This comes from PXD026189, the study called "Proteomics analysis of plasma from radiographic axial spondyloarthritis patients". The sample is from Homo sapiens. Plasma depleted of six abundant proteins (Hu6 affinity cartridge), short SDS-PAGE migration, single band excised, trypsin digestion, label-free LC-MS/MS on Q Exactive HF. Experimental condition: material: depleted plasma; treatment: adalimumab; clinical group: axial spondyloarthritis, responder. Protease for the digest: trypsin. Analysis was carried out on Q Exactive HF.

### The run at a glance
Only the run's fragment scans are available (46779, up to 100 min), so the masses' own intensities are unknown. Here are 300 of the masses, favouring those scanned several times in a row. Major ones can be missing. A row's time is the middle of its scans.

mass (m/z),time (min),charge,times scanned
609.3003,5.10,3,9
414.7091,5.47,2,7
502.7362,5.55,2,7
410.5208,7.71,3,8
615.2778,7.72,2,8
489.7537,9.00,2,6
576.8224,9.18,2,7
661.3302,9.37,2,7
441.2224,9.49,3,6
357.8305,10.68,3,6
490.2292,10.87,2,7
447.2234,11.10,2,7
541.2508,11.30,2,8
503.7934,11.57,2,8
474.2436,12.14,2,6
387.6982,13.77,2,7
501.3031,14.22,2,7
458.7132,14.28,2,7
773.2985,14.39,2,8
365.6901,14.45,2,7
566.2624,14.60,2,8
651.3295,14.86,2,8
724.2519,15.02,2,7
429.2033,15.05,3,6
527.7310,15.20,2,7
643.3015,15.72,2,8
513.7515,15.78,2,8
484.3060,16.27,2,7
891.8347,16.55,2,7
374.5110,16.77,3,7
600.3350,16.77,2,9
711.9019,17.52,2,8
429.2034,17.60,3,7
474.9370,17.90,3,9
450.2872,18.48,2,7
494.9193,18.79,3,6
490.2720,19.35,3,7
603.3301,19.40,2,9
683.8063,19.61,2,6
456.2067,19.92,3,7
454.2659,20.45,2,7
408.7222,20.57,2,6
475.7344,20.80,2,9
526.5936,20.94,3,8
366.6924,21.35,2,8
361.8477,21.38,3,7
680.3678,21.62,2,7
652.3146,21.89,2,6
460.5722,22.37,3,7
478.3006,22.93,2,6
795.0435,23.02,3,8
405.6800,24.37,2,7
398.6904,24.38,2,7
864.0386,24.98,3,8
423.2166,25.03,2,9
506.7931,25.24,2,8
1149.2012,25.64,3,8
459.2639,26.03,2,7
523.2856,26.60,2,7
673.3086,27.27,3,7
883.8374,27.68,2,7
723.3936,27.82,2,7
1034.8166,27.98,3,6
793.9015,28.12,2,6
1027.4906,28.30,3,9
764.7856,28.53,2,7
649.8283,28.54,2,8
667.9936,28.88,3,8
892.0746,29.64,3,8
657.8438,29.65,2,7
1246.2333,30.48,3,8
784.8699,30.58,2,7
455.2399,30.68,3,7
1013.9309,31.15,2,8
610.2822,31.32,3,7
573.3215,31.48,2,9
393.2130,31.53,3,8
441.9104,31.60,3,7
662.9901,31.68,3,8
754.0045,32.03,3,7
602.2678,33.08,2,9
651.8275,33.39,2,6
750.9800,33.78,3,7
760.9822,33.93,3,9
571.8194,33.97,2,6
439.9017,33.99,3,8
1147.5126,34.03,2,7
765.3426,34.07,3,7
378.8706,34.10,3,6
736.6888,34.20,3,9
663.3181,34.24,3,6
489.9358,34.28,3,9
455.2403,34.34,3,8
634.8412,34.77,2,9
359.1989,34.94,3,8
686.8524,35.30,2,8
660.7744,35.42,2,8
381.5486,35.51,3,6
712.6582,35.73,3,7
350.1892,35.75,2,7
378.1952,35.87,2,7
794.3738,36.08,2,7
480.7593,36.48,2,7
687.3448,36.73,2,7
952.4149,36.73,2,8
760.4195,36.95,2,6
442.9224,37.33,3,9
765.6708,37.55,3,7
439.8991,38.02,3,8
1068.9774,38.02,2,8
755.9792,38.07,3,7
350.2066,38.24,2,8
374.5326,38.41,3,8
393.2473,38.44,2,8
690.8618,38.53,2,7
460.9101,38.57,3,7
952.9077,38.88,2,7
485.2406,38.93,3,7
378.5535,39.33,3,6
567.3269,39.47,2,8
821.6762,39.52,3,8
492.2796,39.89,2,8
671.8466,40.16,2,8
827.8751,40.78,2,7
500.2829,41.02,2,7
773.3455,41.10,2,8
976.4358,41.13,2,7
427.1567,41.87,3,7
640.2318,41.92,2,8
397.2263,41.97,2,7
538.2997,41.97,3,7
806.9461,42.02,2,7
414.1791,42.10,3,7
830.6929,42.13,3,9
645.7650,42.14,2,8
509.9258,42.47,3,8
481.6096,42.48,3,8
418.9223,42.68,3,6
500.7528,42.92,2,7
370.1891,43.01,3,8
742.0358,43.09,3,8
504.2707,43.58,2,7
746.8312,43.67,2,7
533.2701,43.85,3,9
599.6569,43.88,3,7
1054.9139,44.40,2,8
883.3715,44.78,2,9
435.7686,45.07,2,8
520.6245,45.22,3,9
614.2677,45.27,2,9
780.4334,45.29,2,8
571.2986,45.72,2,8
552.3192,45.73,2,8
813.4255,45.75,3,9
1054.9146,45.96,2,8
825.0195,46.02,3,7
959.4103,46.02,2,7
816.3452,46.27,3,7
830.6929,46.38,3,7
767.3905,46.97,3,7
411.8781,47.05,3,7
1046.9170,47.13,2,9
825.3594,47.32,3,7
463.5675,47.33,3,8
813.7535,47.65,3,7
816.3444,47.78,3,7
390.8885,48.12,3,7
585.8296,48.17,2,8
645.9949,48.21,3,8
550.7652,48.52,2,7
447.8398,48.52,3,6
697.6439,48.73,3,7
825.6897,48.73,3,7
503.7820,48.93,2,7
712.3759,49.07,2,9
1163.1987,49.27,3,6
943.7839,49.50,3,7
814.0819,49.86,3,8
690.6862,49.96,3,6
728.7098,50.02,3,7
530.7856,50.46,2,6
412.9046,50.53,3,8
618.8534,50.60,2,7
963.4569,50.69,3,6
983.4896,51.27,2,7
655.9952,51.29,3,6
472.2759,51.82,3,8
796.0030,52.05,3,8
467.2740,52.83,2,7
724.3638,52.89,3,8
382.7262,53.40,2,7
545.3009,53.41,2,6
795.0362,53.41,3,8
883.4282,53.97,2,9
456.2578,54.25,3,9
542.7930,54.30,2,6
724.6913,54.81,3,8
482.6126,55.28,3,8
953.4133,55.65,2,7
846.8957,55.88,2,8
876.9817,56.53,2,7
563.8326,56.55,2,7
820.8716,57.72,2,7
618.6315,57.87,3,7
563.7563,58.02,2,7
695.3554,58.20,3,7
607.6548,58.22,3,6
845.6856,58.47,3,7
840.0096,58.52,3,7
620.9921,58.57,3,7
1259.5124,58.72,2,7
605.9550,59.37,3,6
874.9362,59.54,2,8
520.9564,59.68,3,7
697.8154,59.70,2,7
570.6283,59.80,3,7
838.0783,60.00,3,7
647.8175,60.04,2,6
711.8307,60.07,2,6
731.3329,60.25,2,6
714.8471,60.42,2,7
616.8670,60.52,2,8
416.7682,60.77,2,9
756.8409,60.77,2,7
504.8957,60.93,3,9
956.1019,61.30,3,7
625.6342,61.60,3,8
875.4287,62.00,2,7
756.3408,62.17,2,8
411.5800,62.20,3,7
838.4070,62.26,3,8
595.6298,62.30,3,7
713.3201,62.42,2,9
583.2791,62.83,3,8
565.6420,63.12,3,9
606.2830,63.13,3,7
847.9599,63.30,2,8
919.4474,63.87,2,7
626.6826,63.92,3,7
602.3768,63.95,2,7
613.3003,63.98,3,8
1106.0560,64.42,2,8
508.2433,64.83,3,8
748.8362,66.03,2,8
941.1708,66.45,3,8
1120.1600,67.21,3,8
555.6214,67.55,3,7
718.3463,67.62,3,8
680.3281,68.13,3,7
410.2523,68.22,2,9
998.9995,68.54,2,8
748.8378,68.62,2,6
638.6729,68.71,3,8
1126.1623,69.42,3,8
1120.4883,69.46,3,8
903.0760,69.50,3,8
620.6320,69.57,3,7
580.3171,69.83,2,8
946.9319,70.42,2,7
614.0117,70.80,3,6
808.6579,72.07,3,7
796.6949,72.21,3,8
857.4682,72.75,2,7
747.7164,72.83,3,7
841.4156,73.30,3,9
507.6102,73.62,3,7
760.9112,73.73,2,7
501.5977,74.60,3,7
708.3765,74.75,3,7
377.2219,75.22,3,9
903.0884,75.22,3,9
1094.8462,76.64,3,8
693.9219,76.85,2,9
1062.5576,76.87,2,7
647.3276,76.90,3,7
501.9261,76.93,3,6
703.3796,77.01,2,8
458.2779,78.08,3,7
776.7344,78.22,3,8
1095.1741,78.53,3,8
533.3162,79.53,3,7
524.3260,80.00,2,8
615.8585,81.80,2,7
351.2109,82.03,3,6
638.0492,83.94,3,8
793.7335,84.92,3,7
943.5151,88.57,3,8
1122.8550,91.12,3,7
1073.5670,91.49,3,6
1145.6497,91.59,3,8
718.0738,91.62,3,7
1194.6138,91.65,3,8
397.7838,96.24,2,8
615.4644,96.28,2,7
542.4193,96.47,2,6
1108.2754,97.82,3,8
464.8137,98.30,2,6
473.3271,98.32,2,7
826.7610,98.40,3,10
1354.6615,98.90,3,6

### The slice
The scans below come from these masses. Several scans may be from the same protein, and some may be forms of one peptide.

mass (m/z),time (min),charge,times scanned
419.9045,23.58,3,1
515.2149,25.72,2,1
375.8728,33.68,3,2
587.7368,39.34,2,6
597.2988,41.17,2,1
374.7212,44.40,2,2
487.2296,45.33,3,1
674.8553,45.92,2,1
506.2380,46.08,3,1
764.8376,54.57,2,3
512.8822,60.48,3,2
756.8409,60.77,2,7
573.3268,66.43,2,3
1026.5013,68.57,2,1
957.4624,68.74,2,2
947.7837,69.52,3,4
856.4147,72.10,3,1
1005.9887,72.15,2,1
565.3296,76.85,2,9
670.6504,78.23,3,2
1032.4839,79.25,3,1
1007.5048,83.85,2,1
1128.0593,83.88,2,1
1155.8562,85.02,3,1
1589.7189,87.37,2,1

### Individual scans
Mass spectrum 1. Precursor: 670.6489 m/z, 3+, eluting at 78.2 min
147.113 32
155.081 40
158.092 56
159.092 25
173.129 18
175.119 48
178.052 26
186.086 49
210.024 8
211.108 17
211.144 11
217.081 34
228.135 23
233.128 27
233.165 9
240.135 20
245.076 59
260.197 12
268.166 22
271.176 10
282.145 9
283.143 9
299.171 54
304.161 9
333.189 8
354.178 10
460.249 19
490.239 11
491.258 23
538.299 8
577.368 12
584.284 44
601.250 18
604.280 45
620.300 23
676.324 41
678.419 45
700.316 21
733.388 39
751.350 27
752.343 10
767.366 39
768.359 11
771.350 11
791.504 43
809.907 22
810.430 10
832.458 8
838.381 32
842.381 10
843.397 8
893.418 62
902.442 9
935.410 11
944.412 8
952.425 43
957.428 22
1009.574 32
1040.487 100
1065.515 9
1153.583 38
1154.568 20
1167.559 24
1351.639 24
Candidate peptides:
1. DEFPGIPSPLDAAVEC(+57.02)HR 99%
From: Hemopexin (HPX, P02790)
Peak assignments: 245.076 b2+, 158.092 y1-NH3+, 175.119 y1+, 584.284 y10++, 676.324 y12++, 217.081 a2+, 1351.639 y12+, 1167.559 y10+, 809.907 y15++, 957.428 y8+, 268.166 int(PGI), 700.316 y5+, 601.250 y4+, 771.350 y6+, 842.381 y7+, 282.145 int(PSP), 843.397 b8+

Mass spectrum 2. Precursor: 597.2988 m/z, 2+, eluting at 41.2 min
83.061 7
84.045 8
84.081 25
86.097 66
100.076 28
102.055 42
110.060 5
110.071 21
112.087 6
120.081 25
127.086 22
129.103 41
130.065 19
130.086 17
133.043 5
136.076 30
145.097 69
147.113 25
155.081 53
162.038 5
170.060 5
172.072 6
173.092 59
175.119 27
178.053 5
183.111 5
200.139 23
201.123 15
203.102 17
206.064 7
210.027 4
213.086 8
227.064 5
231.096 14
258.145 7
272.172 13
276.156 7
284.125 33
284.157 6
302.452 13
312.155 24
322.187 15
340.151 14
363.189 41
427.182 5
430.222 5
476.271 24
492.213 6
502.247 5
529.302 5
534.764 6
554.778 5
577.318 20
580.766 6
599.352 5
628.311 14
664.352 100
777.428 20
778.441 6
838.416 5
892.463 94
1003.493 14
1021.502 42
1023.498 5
Candidate peptides:
1. TAIEDSIQ(+0.98)TSK 45%
2. TAEIDSIQ(+0.98)TSK 10%
From: Sterile alpha motif domain-containing protein 9 (SAMD9, Q5K651), if the peptide is right
Peak assignments (best match): 664.352 y6+, 145.097 a2+, 86.097 imm(L/I), 173.092 b2+, 155.081 b2-H2O+, 102.055 imm(E), 1021.502 y9+, 129.103 y1-H2O+, 147.113 y1+, 84.081 imm(K-NH3), 577.318 y5+, 130.086 y1-NH3+, 1003.493 y9-H2O+, 84.045 imm(E-H2O), 502.247 y9-H2O++

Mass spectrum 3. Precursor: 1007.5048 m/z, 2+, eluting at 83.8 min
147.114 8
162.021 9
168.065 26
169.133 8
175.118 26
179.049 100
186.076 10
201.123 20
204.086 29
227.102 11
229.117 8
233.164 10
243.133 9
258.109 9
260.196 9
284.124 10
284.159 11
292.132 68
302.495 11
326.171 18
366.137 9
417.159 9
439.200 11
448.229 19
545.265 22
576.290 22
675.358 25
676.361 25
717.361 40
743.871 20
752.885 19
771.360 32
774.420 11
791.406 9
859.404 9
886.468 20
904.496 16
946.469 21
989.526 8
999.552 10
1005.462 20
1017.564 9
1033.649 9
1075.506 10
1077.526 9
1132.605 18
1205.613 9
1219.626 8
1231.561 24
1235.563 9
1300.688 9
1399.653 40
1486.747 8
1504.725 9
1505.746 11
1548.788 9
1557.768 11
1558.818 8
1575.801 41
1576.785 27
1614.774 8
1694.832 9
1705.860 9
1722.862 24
Candidate peptides:
1. EVGTPHGIILDSVDAAFIC(+57.02) 99%
From: Hemopexin (HPX, P02790)
Peak assignments: 179.049 y1+, 292.132 y2+, 1575.801 b16+, 717.361 b14++, 1722.862 b17+, 743.871 b15-H2O++, 201.123 a2+, 886.468 b9-H2O+, 752.885 b15++, 1132.605 b11+, 904.496 b9+, 439.200 y3+, 1557.768 b16-H2O+, 999.552 b10-H2O+, 258.109 int(DAA), 1017.564 b10+, 417.159 int(DSVD), 1300.688 b13-H2O+, 791.406 b8+, 1486.747 b15-H2O+, 1219.626 b12+, 229.117 b2+

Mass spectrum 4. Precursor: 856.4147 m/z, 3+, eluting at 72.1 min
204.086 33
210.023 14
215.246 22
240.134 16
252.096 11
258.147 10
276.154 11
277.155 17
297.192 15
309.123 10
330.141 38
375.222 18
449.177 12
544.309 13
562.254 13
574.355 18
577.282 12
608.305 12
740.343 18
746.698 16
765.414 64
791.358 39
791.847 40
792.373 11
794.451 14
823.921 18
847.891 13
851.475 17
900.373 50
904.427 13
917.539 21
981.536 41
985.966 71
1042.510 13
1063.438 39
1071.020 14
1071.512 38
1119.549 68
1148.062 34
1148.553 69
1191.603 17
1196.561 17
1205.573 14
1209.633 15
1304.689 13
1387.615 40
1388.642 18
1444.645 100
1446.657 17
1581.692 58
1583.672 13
Candidate peptides:
1. SANGPGLYLIHGPNLYC(+57.02)YSDVEK 99%
From: Hemopexin (HPX, P02790)
Peak assignments: 1444.645 y12+, 985.966 y16++, 1119.549 y19++, 1581.692 y13+, 900.373 y7+, 1387.615 y11+, 1063.438 y8+, 791.358 y13++, 330.141 b4+, 1148.062 y20++, 740.343 y6+, 375.222 y3+, 277.155 int(LY), 1196.561 y21-NH3++, 1071.020 y18++, 904.427 y15++, 847.891 y14++, 1042.510 y17++, 544.309 int(PGLYL), 577.282 y5+, 276.154 y2+, 258.147 y2-H2O+

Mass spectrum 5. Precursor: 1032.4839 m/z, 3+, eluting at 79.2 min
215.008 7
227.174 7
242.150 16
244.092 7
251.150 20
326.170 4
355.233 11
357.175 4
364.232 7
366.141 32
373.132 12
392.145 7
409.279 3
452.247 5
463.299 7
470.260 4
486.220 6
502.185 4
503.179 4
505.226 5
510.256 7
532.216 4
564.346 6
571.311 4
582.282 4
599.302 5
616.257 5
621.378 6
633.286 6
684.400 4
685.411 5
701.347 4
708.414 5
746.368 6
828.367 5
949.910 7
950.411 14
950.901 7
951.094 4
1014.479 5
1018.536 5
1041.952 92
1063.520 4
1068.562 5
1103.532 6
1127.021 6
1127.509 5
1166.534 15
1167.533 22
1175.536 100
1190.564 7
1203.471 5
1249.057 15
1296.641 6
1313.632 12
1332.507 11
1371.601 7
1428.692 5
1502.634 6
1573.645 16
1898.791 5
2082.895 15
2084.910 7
Candidate peptides:
1. LLQDEFPGIPSPLDAAVEC(+57.02)HRGEC(+57.02)QAEG 90%
From: Hemopexin (HPX, P02790)
Peak assignments: 1175.536 y22++, 1041.952 y19++, 1573.645 y14+, 242.150 int(LQ), 1249.057 y23++, 2082.895 y19+, 1166.534 y22-H2O++, 950.411 y17++ 13C, 373.132 int(QDE), 355.233 b3+, 1332.507 y11+, 510.256 int(PSPLD), 949.910 y17++, 244.092 int(QD), 392.145 int(DEF), 227.174 b2+, 1127.021 y21++, 746.368 b6+, 1502.634 y13+, 486.220 int(LQDE), 452.247 b4-H2O+, 1203.471 y10+, 1898.791 y17+, 599.302 b5+, 357.175 int(LQD), 470.260 b4+, 326.170 int(PLD), 582.282 b5-NH3+, 571.311 a5+

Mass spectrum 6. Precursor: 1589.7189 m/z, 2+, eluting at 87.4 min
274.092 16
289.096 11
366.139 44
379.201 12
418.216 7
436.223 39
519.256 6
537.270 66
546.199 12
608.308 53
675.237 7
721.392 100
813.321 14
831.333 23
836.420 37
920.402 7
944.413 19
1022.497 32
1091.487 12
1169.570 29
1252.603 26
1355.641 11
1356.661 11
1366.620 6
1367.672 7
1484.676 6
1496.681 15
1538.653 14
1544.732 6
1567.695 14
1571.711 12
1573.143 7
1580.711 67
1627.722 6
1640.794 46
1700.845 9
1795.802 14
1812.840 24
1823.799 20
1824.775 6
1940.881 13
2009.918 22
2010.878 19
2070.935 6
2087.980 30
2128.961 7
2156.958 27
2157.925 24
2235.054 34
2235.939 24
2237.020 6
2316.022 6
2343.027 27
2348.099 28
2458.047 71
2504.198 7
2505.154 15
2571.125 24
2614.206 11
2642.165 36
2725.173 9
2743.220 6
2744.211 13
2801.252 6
Candidate peptides:
1. GEC(+57.02)QAEGVLFFQGDREWFWDLATGTMK 99%
From: Hemopexin (HPX, P02790)
Peak assignments: 721.392 y7+, 2458.047 b20+, 1580.711 prec-H2O++, 537.270 y5+, 608.308 y6+, 1640.794 y13+, 436.223 y4+, 836.420 y8+, 2642.165 b22+, 2235.054 y18+, 1022.497 y9+, 2087.980 y17+, 1169.570 y10+, 2348.099 y19+, 2156.958 b18+, 2343.027 b19+, 1252.603 y21++, 1812.840 y15+, 2571.125 b21+, 831.333 b8+, 2009.918 b17+, 1823.799 b16+, 944.413 b9+, 1496.681 y25++, 1795.802 y15-NH3+, 1538.653 b14+, 813.321 b8-H2O+, 1940.881 y16+, 2744.211 b23+ 13C, 1091.487 b10+, 546.199 b5+, 379.201 y3+, 1355.641 y11+, 289.096 int(C(+57.02)Q), 2725.173 b23-H2O+, 2504.198 y21+, 418.216 y4-H2O+, 675.237 b6+, 2128.961 a18+, 1484.676 y12+, 2743.220 b23+, 2070.935 y17-NH3+, 1366.620 b12+, 519.256 y5-H2O+

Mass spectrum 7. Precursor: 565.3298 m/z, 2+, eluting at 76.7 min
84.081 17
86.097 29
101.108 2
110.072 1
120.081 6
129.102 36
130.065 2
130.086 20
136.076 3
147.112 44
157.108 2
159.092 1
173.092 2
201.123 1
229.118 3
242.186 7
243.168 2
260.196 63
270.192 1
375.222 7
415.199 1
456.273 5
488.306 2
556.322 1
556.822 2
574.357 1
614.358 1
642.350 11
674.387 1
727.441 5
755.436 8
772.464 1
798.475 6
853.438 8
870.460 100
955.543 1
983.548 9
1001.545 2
Candidate peptides:
1. RLWWLDLK 99%
From: Hemopexin (HPX, P02790)
Peak assignments: 870.460 b6+, 260.196 y2+, 147.112 y1+, 129.102 y1-H2O+, 86.097 imm(L/I), 130.086 y1-NH3+, 84.081 imm(K-NH3), 642.350 b4+, 983.548 b7+, 755.436 b5+, 853.438 b6-NH3+, 375.222 y3+, 242.186 y2-H2O+, 727.441 a5+, 456.273 b3+, 229.118 int(LD), 101.108 imm(K), 488.306 y4+, 556.822 prec-NH3++, 243.168 y2-NH3+, 270.192 b2+, 201.123 int(LD-CO), 614.358 a4+, 415.199 int(WLD), 556.322 prec-H2O++, 159.092 imm(W), 955.543 y7-H2O+, 674.387 y5+

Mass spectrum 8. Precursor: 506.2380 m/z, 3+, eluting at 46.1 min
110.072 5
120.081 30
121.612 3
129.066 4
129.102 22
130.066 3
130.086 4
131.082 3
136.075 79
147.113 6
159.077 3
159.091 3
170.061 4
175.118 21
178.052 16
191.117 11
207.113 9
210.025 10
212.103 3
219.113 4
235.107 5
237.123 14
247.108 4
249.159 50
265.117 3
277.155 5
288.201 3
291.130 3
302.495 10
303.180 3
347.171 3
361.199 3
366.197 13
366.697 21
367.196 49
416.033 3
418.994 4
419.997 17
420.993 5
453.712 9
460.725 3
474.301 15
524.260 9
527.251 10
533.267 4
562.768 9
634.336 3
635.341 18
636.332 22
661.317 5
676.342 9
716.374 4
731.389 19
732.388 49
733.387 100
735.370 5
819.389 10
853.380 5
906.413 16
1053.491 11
Candidate peptides:
1. GATYAFSGTHYWR 99%
From: Hemopexin (HPX, P02790)
Peak assignments: 136.075 imm(Y), 120.081 imm(F), 175.118 y1+, 906.413 y7+, 1053.491 y8+, 819.389 y6+, 527.251 y8++, 453.712 y7++, 524.260 y3+, 562.768 y9++, 110.072 imm(H), 661.317 y4+, 129.066 b2+, 361.199 y2+, 212.103 b3-H2O+, 159.091 imm(W)

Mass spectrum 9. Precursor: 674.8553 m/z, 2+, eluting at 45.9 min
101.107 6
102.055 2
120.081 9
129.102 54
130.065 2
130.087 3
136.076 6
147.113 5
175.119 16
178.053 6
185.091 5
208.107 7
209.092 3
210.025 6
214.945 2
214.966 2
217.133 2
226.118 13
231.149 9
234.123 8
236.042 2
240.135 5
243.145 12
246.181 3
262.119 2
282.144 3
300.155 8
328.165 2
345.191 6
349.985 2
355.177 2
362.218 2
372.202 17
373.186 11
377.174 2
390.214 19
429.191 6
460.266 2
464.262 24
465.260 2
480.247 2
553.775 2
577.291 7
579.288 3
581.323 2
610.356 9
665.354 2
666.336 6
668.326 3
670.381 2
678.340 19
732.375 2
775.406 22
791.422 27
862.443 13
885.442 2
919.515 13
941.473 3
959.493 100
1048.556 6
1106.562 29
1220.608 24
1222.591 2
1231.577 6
Candidate peptides:
1. KNFPSPVDAAFR 99%
From: Hemopexin (HPX, P02790)
Peak assignments: 959.493 y9+, 1106.562 y10+, 1220.608 y11+, 464.262 y4+, 775.406 y7+, 390.214 b3+, 372.202 b3-H2O+, 175.119 y1+, 862.443 y8+, 226.118 b2-NH3+, 243.145 b2+, 373.186 b3-NH3+, 120.081 imm(F), 234.123 int(NF-CO), 666.336 prec-NH3++, 101.107 a1+, 185.091 int(PS), 941.473 y9-H2O+, 579.288 y5+, 282.144 int(PSP), 362.218 a3+, 262.119 int(NF), 885.442 b8+, 480.247 y9++

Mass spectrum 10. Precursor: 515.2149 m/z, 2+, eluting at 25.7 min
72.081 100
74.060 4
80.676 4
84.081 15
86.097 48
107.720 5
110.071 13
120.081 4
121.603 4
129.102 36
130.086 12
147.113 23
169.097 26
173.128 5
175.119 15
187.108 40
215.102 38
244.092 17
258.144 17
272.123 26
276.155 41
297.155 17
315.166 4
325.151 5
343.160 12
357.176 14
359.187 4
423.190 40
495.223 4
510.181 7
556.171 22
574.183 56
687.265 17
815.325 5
Candidate peptides:
1. VDGALC(+47.98)M(+15.99)EK 90%
From: Hemopexin (HPX, P02790)
Peak assignments: 72.081 imm(V), 574.183 y4+, 86.097 imm(L/I), 276.155 y2+, 423.190 y3+, 187.108 a2+, 215.102 b2+, 129.102 y1-H2O+, 272.123 b3+, 147.113 y1+, 556.171 y4-H2O+, 244.092 int(DGA), 258.144 y2-H2O+, 687.265 y5+, 84.081 imm(K-NH3), 357.176 int(DGAL), 343.160 b4+, 130.086 y1-NH3+, 325.151 b4-H2O+, 815.325 y7+, 315.166 a4+

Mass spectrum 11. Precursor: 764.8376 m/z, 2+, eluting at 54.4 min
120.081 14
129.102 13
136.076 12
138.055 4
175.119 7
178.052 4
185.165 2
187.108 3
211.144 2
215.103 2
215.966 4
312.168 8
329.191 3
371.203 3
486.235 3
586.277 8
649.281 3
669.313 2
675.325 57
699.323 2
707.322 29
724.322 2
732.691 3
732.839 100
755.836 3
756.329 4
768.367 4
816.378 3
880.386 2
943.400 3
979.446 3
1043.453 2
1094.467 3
Candidate peptides:
1. DVRDYFM(+15.99)PC(+57.02)PGR 99%
From: Hemopexin (HPX, P02790)
Peak assignments: 732.839 prec-CH4SO++, 675.325 y11-CH4SO++, 707.322 y11++, 120.081 imm(F), 136.076 imm(Y), 312.168 y3-NH3+, 586.277 y5+, 175.119 y1+, 756.329 prec-NH3++, 1094.467 y9-CH4SO+, 943.400 b7+, 187.108 a2+, 329.191 y3+, 649.281 b5+, 486.235 b4+, 979.446 y8-CH4SO+, 371.203 b3+, 755.836 prec-H2O++, 816.378 y7-CH4SO+, 1043.453 y8+, 880.386 y7+, 215.103 b2+, 669.313 y6-CH4SO+

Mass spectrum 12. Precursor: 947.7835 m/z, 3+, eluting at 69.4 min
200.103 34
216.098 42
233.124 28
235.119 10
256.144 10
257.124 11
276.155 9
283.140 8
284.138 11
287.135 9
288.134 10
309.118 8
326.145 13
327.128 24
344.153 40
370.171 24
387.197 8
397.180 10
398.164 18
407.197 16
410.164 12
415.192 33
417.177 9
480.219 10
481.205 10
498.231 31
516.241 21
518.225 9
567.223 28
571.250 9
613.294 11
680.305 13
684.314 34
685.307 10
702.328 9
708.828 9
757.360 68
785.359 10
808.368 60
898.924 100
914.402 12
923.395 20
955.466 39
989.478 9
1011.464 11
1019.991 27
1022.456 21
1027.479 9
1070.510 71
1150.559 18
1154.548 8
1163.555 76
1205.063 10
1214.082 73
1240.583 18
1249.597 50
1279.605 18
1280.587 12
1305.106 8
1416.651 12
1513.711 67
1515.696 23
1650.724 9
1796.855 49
Candidate peptides:
1. SGAQATWTELPWPHEKVDGALC(+57.02)MEK 99%
From: Hemopexin (HPX, P02790)
Peak assignments: 898.924 y15++, 1163.555 y19++, 1214.082 y20++, 1070.510 y18++, 757.360 y13++, 1513.711 y13+, 808.368 y7+, 1249.597 y21++, 1796.855 y15+, 216.098 b3+, 344.153 b4+, 955.466 y16++, 200.103 int(AQ), 684.314 b7-H2O+, 415.192 b5+, 498.231 b6-H2O+, 567.223 y4+, 1019.991 y17++, 327.128 b4-NH3+, 1022.456 y9+, 516.241 b6+, 923.395 y8+, 1150.559 y10+, 1279.605 y11+, 398.164 b5-NH3+, 1240.583 y21-H2O++, 407.197 y3+, 326.145 b4-H2O+, 680.305 y5+, 1416.651 y12+, 914.402 b9-H2O+, 284.138 int(PW), 257.124 int(GAQ), 1011.464 y17-NH3++, 288.134 int(TW), 785.359 b8-H2O+, 397.180 b5-H2O+, 235.119 int(PH), 256.144 int(PW-CO), 1205.063 y20-H2O++, 417.177 int(WTE), 702.328 b7+, 276.155 y2+, 708.828 y12++, 518.225 int(TWTE), 1027.479 b10-H2O+, 1305.106 y22-NH3++, 1154.548 y19-H2O++, 387.197 a5+

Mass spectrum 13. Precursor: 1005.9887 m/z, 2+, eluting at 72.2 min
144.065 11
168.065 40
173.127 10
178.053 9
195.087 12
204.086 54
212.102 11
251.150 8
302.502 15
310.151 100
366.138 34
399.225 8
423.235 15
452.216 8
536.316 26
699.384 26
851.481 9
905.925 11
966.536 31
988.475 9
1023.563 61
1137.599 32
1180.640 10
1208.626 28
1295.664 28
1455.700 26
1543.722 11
Candidate peptides:
1. SLGPNSC(+57.02)SANGPGLYLIHGP 99%
From: Hemopexin (HPX, P02790)
Peak assignments: 310.151 y3+, 1023.563 y10+, 1137.599 y11+, 966.536 y9+, 1295.664 y13+, 1208.626 y12+, 1455.700 y14+, 536.316 y5+, 699.384 y6+, 423.235 y4+, 195.087 int(HG), 212.102 int(PN), 905.925 y18++, 173.127 a2+, 452.216 b5-NH3+, 251.150 int(IH)

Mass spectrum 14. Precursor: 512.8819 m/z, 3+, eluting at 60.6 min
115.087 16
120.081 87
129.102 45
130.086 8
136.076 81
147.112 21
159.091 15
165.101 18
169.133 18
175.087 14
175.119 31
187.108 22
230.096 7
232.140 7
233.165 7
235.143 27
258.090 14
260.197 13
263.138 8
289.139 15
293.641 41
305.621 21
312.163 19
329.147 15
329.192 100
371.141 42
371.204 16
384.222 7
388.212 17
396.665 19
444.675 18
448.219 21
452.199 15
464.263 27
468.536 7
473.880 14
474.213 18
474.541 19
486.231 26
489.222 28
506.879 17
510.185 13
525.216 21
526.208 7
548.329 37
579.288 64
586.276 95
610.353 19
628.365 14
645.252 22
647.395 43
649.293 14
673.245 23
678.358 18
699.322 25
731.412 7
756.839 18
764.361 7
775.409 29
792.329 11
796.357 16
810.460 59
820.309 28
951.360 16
Candidate peptides: none found

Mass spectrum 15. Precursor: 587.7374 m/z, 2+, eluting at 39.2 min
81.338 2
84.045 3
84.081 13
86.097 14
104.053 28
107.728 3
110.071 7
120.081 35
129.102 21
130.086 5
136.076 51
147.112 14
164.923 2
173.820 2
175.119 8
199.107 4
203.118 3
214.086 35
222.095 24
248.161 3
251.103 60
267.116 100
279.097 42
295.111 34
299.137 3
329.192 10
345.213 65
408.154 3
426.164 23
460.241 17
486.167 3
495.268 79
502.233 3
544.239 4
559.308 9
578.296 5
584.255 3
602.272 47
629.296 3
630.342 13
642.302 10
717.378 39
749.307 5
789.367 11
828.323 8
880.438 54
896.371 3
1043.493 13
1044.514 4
Candidate peptides:
1. DYFM(+15.99)P(+15.99)C(+57.02)PGR 55%
2. DYFM(+15.99)PC(+57.02)P(+15.99)GR 20%
From: Hemopexin (HPX, P02790), if the peptide is right
Peak assignments (best match): 251.103 a2+, 136.076 imm(Y), 602.272 y5+, 279.097 b2+, 120.081 imm(F), 104.053 imm(M), 426.164 b3+, 329.192 y3+, 175.119 y1+, 749.307 y6+, 408.154 b3-H2O+, 896.371 y7+

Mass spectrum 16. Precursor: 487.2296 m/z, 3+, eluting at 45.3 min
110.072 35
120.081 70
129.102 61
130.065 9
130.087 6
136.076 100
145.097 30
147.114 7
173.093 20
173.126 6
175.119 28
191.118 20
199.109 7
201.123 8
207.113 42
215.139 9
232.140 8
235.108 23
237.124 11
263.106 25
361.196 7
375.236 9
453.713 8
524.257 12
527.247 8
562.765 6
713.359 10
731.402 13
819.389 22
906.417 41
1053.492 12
Against scan 8, this peptide measures about 57.03 Da lighter. The peaks in common include that scan's y2+, y3+, y6+, y7+, y7++, y8+, y8++ and y9++.
Candidate peptides:
1. ATYAFSGTHYWR 99%
From: Hemopexin (HPX, P02790)
Peak assignments: 136.076 imm(Y), 120.081 imm(F), 207.113 int(YA-CO), 906.417 y7+, 110.072 imm(H), 145.097 a2+, 175.119 y1+, 235.108 int(YA), 819.389 y6+, 173.093 b2+, 524.257 y3+, 1053.492 y8+, 453.713 y7++, 527.247 y8++, 361.196 y2+, 562.765 y9++

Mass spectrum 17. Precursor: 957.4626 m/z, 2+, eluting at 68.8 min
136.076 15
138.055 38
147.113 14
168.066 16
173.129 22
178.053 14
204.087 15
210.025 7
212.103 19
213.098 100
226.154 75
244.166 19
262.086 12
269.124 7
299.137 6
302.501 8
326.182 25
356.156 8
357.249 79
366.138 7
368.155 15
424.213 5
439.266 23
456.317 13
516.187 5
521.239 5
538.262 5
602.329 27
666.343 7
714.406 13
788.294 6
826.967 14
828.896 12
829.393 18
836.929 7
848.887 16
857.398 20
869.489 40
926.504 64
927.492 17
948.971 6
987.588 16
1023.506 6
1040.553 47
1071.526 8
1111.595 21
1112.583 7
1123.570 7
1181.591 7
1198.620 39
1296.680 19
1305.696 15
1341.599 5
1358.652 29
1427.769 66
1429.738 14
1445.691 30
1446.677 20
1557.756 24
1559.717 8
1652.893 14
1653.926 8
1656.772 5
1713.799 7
Relative to scan 13, the neutral mass is about 97.05 Da lighter. Shifted by that mass: scan 13's y3+ to 213.098 (y2+ here), y4+ to 326.182 (y3+ here), y5+ to 439.266 (y4+ here), y6+ to 602.329 (y5+ here), y9+ to 869.489 (y8+ here).
Candidate peptides:
1. SLGPNSC(+57.02)SANGPGLYLIHG 99%
From: Hemopexin (HPX, P02790)
Peak assignments: 213.098 y2+, 926.504 y9+, 1040.553 y10+, 869.489 y8+, 1198.620 y12+, 1445.691 y14+, 1358.652 y13+, 602.329 y5+, 326.182 y3+, 439.266 y4+, 173.129 a2+, 1111.595 y11+, 857.398 y17++, 212.103 int(PN), 829.393 y16++ 13C, 848.887 y17-NH3++, 136.076 imm(Y), 828.896 y16++, 356.156 int(GPNS), 1559.717 y15+, 269.124 int(GPN), 1181.591 y12-NH3+, 1713.799 y17+, 299.137 int(PNS), 1656.772 y16+, 538.262 b6-H2O+

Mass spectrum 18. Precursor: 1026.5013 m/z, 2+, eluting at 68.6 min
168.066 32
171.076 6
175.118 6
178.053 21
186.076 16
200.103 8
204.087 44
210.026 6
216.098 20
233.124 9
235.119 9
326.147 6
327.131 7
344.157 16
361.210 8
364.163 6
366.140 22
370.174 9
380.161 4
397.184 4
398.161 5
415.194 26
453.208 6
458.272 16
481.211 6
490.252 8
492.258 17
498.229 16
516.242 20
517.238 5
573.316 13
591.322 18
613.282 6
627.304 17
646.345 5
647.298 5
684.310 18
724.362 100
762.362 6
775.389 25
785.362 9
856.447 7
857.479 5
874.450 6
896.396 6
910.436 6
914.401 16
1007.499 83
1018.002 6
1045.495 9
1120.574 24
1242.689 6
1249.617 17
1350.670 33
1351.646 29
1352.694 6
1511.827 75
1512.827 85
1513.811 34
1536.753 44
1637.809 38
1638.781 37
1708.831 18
Against scan 12, this peptide measures about 789.34 Da lighter. The peaks in common include that scan's b3+, b4+, b5+ and b6+. Moved by the same mass: scan 12's y10+ to 361.210 (y3+ here), y12+ to 627.304 (y5+ here), y13+ to 724.362 (y6+ here), y15+ to 1007.499 (y8+ here).
Candidate peptides:
1. SGAQATWTELPWPHEKVD 90%
From: Hemopexin (HPX, P02790)
Peak assignments: 724.362 y6+, 1007.499 y8+, 1536.753 y12+, 1637.809 y13+, 1350.670 y11+, 415.194 b5+, 775.389 int(PWPHEK), 1120.574 y9+, 216.098 b3+, 516.242 b6+, 684.310 b7-H2O+, 1708.831 y14+, 591.322 int(PHEKV), 1249.617 y10+, 492.258 int(PHEK), 627.304 y5+, 914.401 b9-H2O+, 344.157 b4+, 498.229 b6-H2O+, 1045.495 b10+, 785.362 b8-H2O+, 235.119 int(PH), 490.252 y4+, 200.103 int(AQ), 361.210 y3+, 327.131 b4-NH3+, 364.163 int(PHE), 910.436 y7+, 326.147 b4-H2O+, 647.298 int(PWPHE), 397.184 b5-H2O+

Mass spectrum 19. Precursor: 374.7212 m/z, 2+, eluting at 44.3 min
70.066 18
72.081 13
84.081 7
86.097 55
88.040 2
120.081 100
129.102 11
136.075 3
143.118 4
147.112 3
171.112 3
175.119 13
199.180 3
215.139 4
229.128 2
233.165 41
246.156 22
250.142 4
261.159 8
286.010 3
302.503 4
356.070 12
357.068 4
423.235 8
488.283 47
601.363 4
Candidate peptides:
1. FLGIGNK 90%
From: Sterile alpha motif domain-containing protein 9 (SAMD9, Q5K651)
Peak assignments: 120.081 imm(F), 86.097 imm(L/I), 488.283 b5+, 233.165 a2+, 129.102 y1-H2O+, 261.159 b2+, 84.081 imm(K-NH3), 601.363 y6+, 143.118 int(LG-CO), 147.112 y1+, 171.112 int(LG)

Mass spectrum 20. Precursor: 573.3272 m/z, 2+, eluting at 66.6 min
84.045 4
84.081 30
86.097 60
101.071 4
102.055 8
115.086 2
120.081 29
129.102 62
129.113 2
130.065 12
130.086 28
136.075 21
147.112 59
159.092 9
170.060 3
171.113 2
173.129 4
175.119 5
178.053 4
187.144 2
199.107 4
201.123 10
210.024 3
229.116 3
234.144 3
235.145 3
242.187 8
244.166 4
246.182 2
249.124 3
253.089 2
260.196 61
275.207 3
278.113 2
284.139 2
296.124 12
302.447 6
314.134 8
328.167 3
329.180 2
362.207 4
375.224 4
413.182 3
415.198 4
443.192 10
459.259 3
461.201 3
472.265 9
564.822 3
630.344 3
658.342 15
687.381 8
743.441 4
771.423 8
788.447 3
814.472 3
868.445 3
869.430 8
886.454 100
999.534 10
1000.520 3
Relative to scan 7, the neutral mass is about 15.99 Da heavier. The peaks in common include that scan's y1+, y2+ and y3+. Shifted by that mass: scan 7's b3+ to 472.265, b4+ to 658.342, b5+ to 771.423, b6+ to 886.454, b7+ to 999.534.
Candidate peptides:
1. RLW(+15.99)WLDLK 70%
From: Hemopexin (HPX, P02790), if the peptide is right
Peak assignments: 886.454 b6+, 129.102 y1-H2O+, 260.196 y2+, 86.097 imm(L/I), 147.112 y1+, 84.081 imm(K-NH3), 130.086 y1-NH3+, 658.342 b4+, 999.534 b7+, 201.123 int(LD-CO), 472.265 b3+, 159.092 imm(W), 242.187 y2-H2O+, 869.430 b6-NH3+, 771.423 b5+, 415.198 int(WLD), 375.224 y3+, 868.445 b6-H2O+, 229.116 int(LD), 129.113 a1+, 329.180 y5-NH3++

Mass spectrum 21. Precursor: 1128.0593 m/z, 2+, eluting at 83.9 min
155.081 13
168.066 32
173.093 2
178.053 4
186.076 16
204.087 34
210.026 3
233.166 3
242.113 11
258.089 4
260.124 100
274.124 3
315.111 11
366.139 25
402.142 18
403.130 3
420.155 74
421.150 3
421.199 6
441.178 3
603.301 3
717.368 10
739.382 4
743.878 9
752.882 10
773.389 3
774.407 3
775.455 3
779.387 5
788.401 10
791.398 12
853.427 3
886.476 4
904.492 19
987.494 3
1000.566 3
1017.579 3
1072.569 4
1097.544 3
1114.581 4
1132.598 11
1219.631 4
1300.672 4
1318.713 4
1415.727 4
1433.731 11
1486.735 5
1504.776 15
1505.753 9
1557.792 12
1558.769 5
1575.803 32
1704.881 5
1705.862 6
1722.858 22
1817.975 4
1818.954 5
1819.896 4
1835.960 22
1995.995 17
Compared with scan 3, this peptide measures about 241.11 Da heavier. Shared peaks include scan 3's b9+, b10+, b11+, b12+, b14++, b15++, b16+ and b17+. Moved by the same mass: scan 3's y1+ to 420.155 (y4+ here).
Candidate peptides:
1. EVGTPHGIILDSVDAAFIC(+57.02)PGS 99%
From: Hemopexin (HPX, P02790)
Peak assignments: 260.124 y3+, 420.155 y4+, 1575.803 b16+, 1722.858 b17+, 1835.960 b18+, 904.492 b9+, 402.142 y4-H2O+, 1995.995 b19+, 1504.776 b15+, 155.081 int(PG), 791.398 b8+, 1557.792 b16-H2O+, 1433.731 b14+, 1132.598 b11+, 242.113 y3-H2O+, 315.111 int(C(+57.02)PG), 717.368 b14++, 788.401 b16++, 752.882 b15++, 743.878 b15-H2O++, 1486.735 b15-H2O+, 1704.881 b17-H2O+, 779.387 b16-H2O++, 1318.713 b13+, 1219.631 b12+, 886.476 b9-H2O+, 1817.975 b18-H2O+, 1415.727 b14-H2O+, 1300.672 b13-H2O+, 258.089 int(C(+57.02)P), 1114.581 b11-H2O+, 773.389 b8-H2O+, 1017.579 b10+, 274.124 int(IC(+57.02))

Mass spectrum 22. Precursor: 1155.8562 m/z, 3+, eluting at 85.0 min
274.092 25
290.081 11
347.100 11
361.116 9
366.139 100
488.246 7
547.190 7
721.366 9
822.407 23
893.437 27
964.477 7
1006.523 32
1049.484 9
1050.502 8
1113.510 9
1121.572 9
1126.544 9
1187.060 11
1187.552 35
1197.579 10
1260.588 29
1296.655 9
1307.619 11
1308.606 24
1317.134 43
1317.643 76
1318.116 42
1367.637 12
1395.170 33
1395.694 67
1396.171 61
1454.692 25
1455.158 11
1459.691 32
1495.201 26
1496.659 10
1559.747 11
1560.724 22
Candidate peptides:
1. GEC(+57.02)Q(+0.98)AEGVLFFQGDREWFWDLATGTMKER isolated at M+1 90%
From: Hemopexin (HPX, P02790)
Peak assignments: 1317.643 y21++ 13C, 1317.134 y21++, 1187.552 y19++ 13C, 1395.170 y23++, 1459.691 y24++, 1006.523 y9+, 1260.588 y20++, 893.437 y8+, 1495.201 y25++, 1454.692 y12+, 1308.606 y21-NH3++, 822.407 y7+, 1187.060 y19++, 290.081 int(EC(+57.02)), 1307.619 y11+, 347.100 b3+, 1559.747 y26++, 361.116 int(C(+57.02)Q(+0.98)A), 1049.484 y17++, 1113.510 y18++, 1121.572 y10+, 721.366 y6+, 547.190 b5+

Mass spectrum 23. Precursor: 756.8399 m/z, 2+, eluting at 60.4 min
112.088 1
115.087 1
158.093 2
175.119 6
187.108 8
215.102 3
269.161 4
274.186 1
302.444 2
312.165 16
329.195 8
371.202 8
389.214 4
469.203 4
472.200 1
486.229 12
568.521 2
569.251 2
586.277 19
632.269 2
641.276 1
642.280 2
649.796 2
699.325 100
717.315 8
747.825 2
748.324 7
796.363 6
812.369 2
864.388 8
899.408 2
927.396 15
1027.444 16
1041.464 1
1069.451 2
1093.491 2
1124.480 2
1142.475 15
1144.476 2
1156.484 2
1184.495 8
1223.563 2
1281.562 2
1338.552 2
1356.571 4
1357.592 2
Compared with scan 11, the neutral mass is about 16.00 Da lighter. Recurring here: that scan's b2+, b3+, b4+, y1+, y3+ and y5+. Moved by the same mass, divided by the ion's charge: that scan's b7+ to 927.396, y7+ to 864.388, y8+ to 1027.444, y11++ to 699.325.
Candidate peptides:
1. DVRDYFMPC(+57.02)PGR 99%
From: Hemopexin (HPX, P02790)
Peak assignments: 699.325 y11++, 586.277 y5+, 312.165 y3-NH3+, 1027.444 y8+, 927.396 b7+, 1142.475 y9+, 486.229 b4+, 187.108 a2+, 371.202 b3+, 1184.495 b9+, 717.315 y6+, 329.195 y3+, 864.388 y7+, 748.324 prec-NH3++, 175.119 y1+, 796.363 b6+, 469.203 b4-NH3+, 215.102 b2+, 569.251 y5-NH3+, 1124.480 y9-H2O+, 649.796 y10++, 1338.552 b11+, 632.269 b5-NH3+, 1281.562 b10+, 899.408 a7+, 1156.484 a9+, 158.093 y1-NH3+, 747.825 prec-H2O++, 641.276 b10++, 472.200 y4-NH3+, 112.088 imm(R-NH3)

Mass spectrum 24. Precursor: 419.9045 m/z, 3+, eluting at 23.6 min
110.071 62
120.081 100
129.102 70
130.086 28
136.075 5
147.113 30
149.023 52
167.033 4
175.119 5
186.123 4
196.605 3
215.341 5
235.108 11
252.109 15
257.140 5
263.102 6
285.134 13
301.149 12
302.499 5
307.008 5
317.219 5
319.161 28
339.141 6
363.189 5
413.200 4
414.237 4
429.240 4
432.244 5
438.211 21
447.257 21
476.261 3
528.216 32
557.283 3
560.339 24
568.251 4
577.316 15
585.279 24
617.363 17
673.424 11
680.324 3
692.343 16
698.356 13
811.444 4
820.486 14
Candidate peptides:
1. HNSVFLIKGDK 99%
From: Hemopexin (HPX, P02790)
Peak assignments: 120.081 imm(F), 129.102 y1-H2O+, 110.071 imm(H), 147.113 y1+, 319.161 y3+, 130.086 y1-NH3+, 560.339 y5+, 585.279 b5+, 438.211 b4+, 447.257 y4+, 252.109 b2+, 820.486 y7+, 698.356 b6+, 301.149 y3-H2O+, 673.424 y6+, 339.141 b3+, 414.237 int(IKGD), 429.240 y4-H2O+, 186.123 int(KG), 811.444 b7+, 568.251 b5-NH3+, 557.283 a5+

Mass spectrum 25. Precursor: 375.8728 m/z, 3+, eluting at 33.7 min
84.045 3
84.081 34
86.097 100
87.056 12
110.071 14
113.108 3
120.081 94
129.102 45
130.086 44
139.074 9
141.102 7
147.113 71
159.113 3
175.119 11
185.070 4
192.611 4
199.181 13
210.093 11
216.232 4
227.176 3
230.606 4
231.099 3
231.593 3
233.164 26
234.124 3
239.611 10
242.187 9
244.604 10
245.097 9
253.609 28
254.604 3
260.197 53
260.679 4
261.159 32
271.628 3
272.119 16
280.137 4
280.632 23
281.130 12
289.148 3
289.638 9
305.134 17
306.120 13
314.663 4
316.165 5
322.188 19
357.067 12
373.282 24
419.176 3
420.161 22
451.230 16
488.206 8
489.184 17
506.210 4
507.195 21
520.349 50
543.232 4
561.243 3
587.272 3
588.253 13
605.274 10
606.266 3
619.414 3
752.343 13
Candidate peptides:
1. (-17.03)-QGHNSVFLIK 99%
From: Hemopexin (HPX, P02790)
Peak assignments: 86.097 imm(L/I), 120.081 imm(F), 147.113 y1+, 260.197 y2+, 520.349 y4+, 129.102 y1-H2O+, 130.086 y1-NH3+, 84.081 imm(K-NH3), 261.159 int(FL), 233.164 int(FL-CO), 373.282 y3+, 420.161 b4+, 507.195 b5+, 489.184 b5-H2O+, 110.071 imm(H), 588.253 b6-H2O+, 199.181 int(LI-CO), 306.120 b3+, 87.056 imm(N), 245.097 b5-H2O++, 242.187 y2-H2O+, 260.679 y4++, 606.266 b6+, 619.414 y5+, 227.176 int(LI), 84.045 a1+

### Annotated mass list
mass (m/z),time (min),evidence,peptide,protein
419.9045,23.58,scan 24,HNSVFLIKGDK,HPX
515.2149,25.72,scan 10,VDGALC(+47.98)M(+15.99)EK,HPX
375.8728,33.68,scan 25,(-17.03)-QGHNSVFLIK,HPX
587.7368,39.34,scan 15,DYFM(+15.99)P(+15.99)C(+57.02)PGR (uncertain),"HPX, if the peptide is right"
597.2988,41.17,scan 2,TAIEDSIQ(+0.98)TSK (only a guess),"SAMD9, if the peptide is right"
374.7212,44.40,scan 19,FLGIGNK,SAMD9
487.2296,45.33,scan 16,ATYAFSGTHYWR,HPX
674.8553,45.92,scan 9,KNFPSPVDAAFR,HPX
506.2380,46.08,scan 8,GATYAFSGTHYWR,HPX
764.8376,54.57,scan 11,DVRDYFM(+15.99)PC(+57.02)PGR,HPX
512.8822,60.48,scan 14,unknown,-
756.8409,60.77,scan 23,DVRDYFMPC(+57.02)PGR,HPX
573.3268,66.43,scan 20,RLW(+15.99)WLDLK (uncertain),"HPX, if the peptide is right"
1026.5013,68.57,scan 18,SGAQATWTELPWPHEKVD,HPX
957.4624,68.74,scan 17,SLGPNSC(+57.02)SANGPGLYLIHG,HPX
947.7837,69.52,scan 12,SGAQATWTELPWPHEKVDGALC(+57.02)MEK,HPX
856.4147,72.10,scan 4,SANGPGLYLIHGPNLYC(+57.02)YSDVEK,HPX
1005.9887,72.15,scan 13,SLGPNSC(+57.02)SANGPGLYLIHGP,HPX
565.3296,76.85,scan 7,RLWWLDLK,HPX
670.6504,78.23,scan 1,DEFPGIPSPLDAAVEC(+57.02)HR,HPX
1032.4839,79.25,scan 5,LLQDEFPGIPSPLDAAVEC(+57.02)HRGEC(+57.02)QAEG,HPX
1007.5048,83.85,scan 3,EVGTPHGIILDSVDAAFIC(+57.02),HPX
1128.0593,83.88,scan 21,EVGTPHGIILDSVDAAFIC(+57.02)PGS,HPX
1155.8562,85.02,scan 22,GEC(+57.02)Q(+0.98)AEGVLFFQGDREWFWDLATGTMKER isolated at M+1,HPX
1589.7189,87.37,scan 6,GEC(+57.02)QAEGVLFFQGDREWFWDLATGTMK,HPX

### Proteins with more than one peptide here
- Scans 1, 3, 4, 5, 6, 7, 8, 9, 10, 11, 12, 13, 16, 17, 18, 21, 22, 23, 24 and 25: 19 peptides of Hemopexin (HPX, P02790). These scans cover residues 91-115, 131-180, 223-234, 272-284, 348-369 and 379-441 of its 462 residues. Scans 15 and 20 may belong here too.